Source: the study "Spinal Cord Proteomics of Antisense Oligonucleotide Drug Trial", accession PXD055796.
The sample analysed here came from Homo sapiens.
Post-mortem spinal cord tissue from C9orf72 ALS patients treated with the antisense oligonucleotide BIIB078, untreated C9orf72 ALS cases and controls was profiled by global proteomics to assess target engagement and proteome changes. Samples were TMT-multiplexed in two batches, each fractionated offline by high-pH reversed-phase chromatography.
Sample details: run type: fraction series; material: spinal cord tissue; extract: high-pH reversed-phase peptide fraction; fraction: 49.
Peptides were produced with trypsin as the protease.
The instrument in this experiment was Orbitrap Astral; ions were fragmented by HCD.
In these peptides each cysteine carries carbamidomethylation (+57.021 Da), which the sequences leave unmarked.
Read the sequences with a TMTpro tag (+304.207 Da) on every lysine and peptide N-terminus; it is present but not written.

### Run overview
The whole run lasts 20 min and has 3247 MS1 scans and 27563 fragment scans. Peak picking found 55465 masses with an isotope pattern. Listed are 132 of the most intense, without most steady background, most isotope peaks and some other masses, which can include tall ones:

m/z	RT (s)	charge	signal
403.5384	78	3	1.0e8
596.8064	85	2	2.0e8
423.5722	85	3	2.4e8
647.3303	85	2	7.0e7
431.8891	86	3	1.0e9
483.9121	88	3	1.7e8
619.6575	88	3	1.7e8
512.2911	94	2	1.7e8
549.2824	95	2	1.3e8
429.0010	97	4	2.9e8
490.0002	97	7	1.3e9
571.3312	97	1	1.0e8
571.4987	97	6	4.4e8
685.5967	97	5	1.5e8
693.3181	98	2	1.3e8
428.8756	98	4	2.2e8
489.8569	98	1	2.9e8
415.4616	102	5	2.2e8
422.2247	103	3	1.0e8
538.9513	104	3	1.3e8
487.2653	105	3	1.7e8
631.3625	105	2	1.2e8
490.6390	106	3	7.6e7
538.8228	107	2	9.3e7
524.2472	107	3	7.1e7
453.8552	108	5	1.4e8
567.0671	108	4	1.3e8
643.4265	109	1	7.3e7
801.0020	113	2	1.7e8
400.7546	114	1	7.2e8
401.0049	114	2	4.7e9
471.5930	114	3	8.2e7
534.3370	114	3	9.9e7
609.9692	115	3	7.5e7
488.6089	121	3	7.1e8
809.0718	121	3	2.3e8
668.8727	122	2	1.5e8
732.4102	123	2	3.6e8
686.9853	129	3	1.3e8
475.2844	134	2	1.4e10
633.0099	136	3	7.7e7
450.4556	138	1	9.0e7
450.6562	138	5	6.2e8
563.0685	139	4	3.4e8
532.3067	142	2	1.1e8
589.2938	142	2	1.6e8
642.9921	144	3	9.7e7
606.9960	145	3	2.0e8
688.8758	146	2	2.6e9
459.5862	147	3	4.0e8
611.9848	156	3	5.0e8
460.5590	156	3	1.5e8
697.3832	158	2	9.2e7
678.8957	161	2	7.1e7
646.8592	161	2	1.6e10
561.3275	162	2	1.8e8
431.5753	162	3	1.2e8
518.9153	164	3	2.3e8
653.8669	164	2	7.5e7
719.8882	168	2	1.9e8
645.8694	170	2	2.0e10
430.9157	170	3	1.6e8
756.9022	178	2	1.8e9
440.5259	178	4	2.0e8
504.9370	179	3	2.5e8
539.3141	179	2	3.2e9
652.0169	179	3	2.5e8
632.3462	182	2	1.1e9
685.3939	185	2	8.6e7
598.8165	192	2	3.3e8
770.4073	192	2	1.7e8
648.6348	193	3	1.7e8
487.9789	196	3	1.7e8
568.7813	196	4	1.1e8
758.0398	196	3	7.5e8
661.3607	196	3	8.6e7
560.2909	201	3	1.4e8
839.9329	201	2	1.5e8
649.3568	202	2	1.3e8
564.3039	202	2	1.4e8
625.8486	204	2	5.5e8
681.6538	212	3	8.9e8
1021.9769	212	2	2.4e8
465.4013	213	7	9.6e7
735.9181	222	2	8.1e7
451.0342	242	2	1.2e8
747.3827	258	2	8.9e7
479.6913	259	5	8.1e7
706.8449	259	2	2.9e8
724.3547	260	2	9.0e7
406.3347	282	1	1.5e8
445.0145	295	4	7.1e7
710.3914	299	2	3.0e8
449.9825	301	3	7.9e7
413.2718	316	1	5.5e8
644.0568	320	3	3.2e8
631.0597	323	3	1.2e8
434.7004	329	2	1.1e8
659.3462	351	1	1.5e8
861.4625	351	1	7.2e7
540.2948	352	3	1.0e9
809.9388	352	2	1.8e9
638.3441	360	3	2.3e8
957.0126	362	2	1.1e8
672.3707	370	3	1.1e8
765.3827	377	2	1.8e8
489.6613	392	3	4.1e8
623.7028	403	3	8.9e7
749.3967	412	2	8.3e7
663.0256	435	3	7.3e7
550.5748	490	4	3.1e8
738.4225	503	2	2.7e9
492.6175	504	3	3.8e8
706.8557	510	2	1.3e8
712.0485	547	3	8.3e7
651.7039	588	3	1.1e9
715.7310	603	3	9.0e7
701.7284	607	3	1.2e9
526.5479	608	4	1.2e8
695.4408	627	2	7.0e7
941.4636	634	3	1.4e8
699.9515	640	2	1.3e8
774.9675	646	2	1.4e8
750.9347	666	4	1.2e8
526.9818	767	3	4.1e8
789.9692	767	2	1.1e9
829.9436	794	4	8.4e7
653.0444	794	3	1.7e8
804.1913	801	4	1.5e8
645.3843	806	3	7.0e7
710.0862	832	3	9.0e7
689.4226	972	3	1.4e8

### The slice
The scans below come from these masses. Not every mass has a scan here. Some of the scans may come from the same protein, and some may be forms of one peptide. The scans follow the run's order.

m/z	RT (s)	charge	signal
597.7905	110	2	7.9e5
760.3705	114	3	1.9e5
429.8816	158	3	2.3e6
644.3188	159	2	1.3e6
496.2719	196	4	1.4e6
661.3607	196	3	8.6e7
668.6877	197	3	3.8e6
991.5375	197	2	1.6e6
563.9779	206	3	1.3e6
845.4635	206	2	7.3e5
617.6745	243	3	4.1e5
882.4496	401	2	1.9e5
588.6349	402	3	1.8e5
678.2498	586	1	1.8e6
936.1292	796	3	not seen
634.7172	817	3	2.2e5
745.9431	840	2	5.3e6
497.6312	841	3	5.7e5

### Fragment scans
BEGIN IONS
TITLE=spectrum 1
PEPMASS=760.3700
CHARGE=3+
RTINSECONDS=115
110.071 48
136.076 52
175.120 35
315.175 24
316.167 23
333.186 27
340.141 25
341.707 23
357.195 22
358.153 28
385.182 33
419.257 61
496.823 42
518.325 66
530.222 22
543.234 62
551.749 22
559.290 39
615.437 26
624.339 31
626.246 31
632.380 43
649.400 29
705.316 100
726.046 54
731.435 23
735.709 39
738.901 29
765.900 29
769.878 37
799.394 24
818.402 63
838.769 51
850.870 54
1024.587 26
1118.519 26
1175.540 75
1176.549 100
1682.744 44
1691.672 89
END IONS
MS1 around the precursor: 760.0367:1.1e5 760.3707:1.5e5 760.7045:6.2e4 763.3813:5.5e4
Peptide: NVPN(deam)CGRGYHLNEEGTR at M+1, 0.90
Annotated peaks:
110.07 imm H
136.08 imm Y
175.12 y1
315.18 y3-18
333.19 y3
358.15 int. GYH
419.26 b1
518.33 b2
705.32 y6
818.40 y7
1118.52 y9
1175.54 y10
1176.55 y10 iso1

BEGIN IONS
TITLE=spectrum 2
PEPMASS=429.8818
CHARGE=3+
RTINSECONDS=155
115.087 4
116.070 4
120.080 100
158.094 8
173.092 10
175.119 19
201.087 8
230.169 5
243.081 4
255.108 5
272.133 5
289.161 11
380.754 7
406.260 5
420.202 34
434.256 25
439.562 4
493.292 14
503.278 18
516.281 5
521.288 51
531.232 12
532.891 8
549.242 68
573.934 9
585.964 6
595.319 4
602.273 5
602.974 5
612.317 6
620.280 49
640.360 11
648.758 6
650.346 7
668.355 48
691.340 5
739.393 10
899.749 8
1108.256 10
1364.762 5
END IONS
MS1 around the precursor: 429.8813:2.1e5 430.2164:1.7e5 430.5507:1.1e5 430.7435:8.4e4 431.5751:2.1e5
Peptide: ESFAEMNR, 0.99
Annotated peaks:
120.08 imm F
158.09 y1-17
173.09 int. AE-28
175.12 y1
201.09 int. AE
272.13 y2-17
289.16 y2
406.26 a1
420.20 y3
434.26 b1
493.29 a2
503.28 b2-18
521.29 b2
531.23 y4-18
549.24 y4
602.27 y5-18
620.28 y5
640.36 a3
650.35 b3-18
668.36 b3
739.39 b4

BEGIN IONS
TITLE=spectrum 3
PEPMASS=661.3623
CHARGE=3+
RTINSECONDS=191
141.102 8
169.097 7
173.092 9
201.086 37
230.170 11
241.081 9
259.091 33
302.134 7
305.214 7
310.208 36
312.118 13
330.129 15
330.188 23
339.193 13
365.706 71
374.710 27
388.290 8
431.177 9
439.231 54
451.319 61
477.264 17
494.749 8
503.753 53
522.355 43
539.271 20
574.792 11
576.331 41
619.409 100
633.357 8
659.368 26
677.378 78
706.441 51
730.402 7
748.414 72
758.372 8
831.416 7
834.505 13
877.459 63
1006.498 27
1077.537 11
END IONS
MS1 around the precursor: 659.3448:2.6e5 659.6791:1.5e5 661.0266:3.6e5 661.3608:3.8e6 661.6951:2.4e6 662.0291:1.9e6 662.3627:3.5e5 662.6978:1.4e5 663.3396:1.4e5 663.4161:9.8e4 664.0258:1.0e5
Peptide: GDVTAEEAAGASPAK, 0.99
Annotated peaks:
141.10 int. PA-28
169.10 int. PA
173.09 int. TA
201.09 int. AE
241.08 int. EE-18
259.09 int. EE
302.13 int. TAE
305.21 whole tag
310.21 y3(2+)
312.12 int. AEE-18
330.13 int. AEE
431.18 int. TAEE
451.32 y1
477.26 b2
522.36 y2
576.33 b3
619.41 y3
659.37 b4-18
677.38 b4
706.44 y4
730.40 b5-18
748.41 b5
834.51 y6
877.46 b6
1006.50 b7
1077.54 b8

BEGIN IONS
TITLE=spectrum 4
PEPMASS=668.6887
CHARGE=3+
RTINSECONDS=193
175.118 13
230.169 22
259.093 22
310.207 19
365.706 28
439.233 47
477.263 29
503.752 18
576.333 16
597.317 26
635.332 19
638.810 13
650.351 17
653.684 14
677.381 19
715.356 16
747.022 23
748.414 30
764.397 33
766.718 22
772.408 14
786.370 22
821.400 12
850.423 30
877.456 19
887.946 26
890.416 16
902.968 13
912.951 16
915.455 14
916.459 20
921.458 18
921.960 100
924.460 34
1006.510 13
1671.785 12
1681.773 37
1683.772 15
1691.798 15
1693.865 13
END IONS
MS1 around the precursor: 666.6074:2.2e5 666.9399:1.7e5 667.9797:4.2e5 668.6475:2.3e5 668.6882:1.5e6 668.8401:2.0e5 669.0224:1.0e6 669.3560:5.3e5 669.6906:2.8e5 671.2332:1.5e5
Peptide: GDVTAEEAAGASPAK, carrying a sodium ion in place of a proton (+21.982 Da) at an undetermined site, 0.40; alternatively other, 0.60
Annotated peaks:
310.21 y3(2+)
477.26 b2
576.33 b3
677.38 b4
748.41 b5
764.40 y13(2+)
877.46 b6

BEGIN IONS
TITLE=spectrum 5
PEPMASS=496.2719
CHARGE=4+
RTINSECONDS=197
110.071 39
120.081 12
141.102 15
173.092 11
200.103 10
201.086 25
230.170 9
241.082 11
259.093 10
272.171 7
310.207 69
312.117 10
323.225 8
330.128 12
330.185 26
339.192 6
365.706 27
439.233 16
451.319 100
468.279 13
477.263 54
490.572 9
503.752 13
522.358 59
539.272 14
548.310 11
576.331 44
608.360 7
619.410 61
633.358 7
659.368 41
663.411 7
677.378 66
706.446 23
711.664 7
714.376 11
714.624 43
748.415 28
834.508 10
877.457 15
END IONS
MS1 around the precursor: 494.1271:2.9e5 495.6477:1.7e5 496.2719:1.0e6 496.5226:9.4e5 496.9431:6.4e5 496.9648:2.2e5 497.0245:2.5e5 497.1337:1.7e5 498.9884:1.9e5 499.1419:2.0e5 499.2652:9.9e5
The same neutral mass as scan 3, at another charge and at about the same time. Recurring here: scan 3's b5, b6, y1, y2, y3, y3(2+), y4 and y6.
Peptide: GDVTAEEAAGASPAK, 0.99
Annotated peaks:
173.09 int. TA
200.10 int. AAG
201.09 int. AE
241.08 int. EE-18
259.09 int. EE
310.21 y3(2+)
312.12 int. AEE-18
330.13 int. AEE
451.32 y1
477.26 b2
522.36 y2
576.33 b3
619.41 y3
659.37 b4-18
677.38 b4
706.45 y4
748.42 b5
834.51 y6
877.46 b6

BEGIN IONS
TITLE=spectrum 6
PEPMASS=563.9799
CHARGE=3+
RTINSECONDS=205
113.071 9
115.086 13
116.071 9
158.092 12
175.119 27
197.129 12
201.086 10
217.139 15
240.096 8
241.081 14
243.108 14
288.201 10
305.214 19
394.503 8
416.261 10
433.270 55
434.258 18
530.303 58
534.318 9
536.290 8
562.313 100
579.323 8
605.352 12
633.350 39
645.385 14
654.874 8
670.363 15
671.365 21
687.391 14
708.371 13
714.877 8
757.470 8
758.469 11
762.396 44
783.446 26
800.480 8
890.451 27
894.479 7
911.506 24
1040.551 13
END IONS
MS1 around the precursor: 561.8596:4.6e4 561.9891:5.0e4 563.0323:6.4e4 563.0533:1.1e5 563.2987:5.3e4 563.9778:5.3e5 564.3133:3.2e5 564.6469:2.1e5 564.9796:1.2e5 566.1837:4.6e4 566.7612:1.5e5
Peptide: QEAEQLR(cit)NQIR, 0.90
Annotated peaks:
158.09 y1-17
175.12 y1
201.09 int. EA
243.11 int. NQ
288.20 y2
305.21 whole tag
416.26 y3
433.27 b1
530.30 y4
534.32 a2
562.31 b2
605.35 a3
633.35 b3
670.36 y5-17
687.39 y5
762.40 b4
783.45 y6-17
800.48 y6
890.45 b5
911.51 y7-17
1040.55 y8-17

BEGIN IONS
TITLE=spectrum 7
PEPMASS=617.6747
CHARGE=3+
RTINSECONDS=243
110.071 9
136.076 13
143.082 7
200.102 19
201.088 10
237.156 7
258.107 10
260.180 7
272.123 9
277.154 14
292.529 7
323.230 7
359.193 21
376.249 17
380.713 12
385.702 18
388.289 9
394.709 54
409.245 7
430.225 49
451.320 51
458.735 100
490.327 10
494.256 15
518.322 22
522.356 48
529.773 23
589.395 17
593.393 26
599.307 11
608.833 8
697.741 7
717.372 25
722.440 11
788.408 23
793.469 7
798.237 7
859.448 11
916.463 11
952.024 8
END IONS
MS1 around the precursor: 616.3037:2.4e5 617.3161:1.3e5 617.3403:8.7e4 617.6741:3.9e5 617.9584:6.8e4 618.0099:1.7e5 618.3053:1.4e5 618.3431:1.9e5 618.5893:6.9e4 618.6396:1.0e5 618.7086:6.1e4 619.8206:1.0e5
Peptide: APEDAAGAAAEAAK, 0.99
Annotated peaks:
200.10 int. AAG
258.11 int. DAA
272.12 int. AAE
376.25 b1
451.32 y1
522.36 y2
593.39 y3
717.37 b4
722.44 y4
788.41 b5
793.47 y5
859.45 b6
916.46 b7

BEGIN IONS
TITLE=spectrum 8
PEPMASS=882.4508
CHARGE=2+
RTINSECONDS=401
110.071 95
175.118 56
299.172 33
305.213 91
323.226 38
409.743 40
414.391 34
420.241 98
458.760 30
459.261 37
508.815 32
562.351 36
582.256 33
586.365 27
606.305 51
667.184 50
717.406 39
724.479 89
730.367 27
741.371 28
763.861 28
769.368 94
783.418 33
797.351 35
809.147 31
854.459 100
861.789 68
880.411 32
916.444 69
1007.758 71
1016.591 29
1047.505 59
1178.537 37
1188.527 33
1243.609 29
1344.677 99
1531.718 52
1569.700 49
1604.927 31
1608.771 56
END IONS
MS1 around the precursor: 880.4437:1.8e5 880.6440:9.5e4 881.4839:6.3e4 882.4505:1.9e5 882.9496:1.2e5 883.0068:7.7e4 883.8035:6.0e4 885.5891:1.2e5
Peptide: DTPQGEDMLNAIR, 0.90
Annotated peaks:
175.12 y1
299.17 int. LNA
305.21 whole tag
420.24 b1
586.37 y5
717.41 y6
1047.51 b7
1178.54 b8
1243.61 y11
1344.68 y12

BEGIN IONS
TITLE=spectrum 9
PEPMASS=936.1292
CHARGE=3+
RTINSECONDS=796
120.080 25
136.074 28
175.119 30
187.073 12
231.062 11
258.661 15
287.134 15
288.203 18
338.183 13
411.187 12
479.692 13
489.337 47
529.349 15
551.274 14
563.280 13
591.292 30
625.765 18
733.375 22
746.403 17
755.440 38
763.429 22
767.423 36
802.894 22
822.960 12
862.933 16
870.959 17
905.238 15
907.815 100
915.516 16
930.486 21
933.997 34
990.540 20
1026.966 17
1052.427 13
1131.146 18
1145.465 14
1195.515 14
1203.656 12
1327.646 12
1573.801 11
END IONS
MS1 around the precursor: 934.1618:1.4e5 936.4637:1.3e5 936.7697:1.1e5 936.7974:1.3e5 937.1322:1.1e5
Peptide: ALYDYEGQTDDELSFPEGAIIR, 0.90
Annotated peaks:
120.08 imm F
136.07 imm Y
175.12 y1
287.13 int. GQT
288.20 y2
489.34 b2
529.35 y5
755.44 y7
767.42 b4
930.49 b5
1327.65 b9-18

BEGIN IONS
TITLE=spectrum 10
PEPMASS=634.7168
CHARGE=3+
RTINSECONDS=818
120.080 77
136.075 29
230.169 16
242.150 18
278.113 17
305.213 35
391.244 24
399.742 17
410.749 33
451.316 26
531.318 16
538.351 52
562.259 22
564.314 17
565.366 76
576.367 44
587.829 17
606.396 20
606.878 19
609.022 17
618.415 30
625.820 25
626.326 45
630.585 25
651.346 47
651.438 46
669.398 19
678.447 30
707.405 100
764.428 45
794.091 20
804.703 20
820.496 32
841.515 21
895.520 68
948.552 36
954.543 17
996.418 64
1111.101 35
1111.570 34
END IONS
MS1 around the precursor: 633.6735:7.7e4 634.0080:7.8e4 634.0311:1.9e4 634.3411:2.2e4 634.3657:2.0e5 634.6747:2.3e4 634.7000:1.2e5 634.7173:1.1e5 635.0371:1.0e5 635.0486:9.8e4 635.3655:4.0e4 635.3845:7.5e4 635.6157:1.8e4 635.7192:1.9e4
Peptide: SLAMLQLYINK, 0.99
Annotated peaks:
136.08 imm Y
305.21 whole tag
451.32 y1
565.37 y2
576.37 b3
678.45 y3
707.41 b4
820.50 b5
841.52 y4
948.55 b6

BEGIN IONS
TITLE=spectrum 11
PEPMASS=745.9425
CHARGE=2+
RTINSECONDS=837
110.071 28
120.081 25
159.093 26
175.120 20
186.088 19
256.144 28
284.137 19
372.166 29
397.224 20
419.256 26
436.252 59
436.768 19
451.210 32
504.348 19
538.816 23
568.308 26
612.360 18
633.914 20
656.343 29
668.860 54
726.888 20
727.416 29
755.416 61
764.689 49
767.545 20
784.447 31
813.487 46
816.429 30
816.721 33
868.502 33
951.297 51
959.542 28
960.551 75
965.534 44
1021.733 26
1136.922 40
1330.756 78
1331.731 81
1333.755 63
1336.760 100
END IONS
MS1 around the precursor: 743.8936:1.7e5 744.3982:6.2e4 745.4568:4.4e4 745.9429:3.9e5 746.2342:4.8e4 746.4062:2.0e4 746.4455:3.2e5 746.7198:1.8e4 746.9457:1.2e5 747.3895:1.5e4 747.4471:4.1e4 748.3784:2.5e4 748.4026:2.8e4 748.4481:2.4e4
Peptide: NIFPIWALGR, 0.90
Annotated peaks:
120.08 imm F
159.09 imm W
175.12 y1
419.26 b1
504.35 a2
959.54 y8

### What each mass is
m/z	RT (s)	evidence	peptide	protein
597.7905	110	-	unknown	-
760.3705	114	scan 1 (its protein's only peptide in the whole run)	NVPN(deam)CGRGYHLNEEGTR at M+1	FBLN1 (rests on one peptide)
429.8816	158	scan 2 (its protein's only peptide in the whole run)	ESFAEMNR	COX4I1 (rests on one peptide)
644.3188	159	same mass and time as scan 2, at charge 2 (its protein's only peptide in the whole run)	ESFAEMNR	COX4I1 (rests on one peptide)
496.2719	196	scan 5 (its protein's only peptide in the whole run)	GDVTAEEAAGASPAK	MARCKSL1 (rests on one peptide)
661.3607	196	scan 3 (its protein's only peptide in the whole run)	GDVTAEEAAGASPAK	MARCKSL1 (rests on one peptide)
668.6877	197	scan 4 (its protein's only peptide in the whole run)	GDVTAEEAAGASPAK + a sodium ion in place of a proton (+21.982 Da) (site open) (only a guess)	MARCKSL1, if the peptide is right (rests on one peptide)
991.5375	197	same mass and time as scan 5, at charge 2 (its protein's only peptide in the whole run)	GDVTAEEAAGASPAK	MARCKSL1 (rests on one peptide)
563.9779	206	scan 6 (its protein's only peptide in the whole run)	QEAEQLR(cit)NQIR	GNB2 (rests on one peptide)
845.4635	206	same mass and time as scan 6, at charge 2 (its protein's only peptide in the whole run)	QEAEQLR(cit)NQIR	GNB2 (rests on one peptide)
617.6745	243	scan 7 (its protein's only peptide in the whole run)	APEDAAGAAAEAAK	CTTNBP2 (rests on one peptide)
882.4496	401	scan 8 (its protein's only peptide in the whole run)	DTPQGEDMLNAIR	MTSS1 (rests on one peptide)
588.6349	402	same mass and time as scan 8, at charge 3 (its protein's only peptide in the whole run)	DTPQGEDMLNAIR	MTSS1 (rests on one peptide)
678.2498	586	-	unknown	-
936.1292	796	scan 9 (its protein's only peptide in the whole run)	ALYDYEGQTDDELSFPEGAIIR	FCHSD2 (rests on one peptide)
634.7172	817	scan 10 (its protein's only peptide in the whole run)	SLAMLQLYINK	GLMN (rests on one peptide)
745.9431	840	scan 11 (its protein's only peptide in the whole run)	NIFPIWALGR	LSS (rests on one peptide)
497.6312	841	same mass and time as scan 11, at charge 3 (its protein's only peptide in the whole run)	NIFPIWALGR	LSS (rests on one peptide)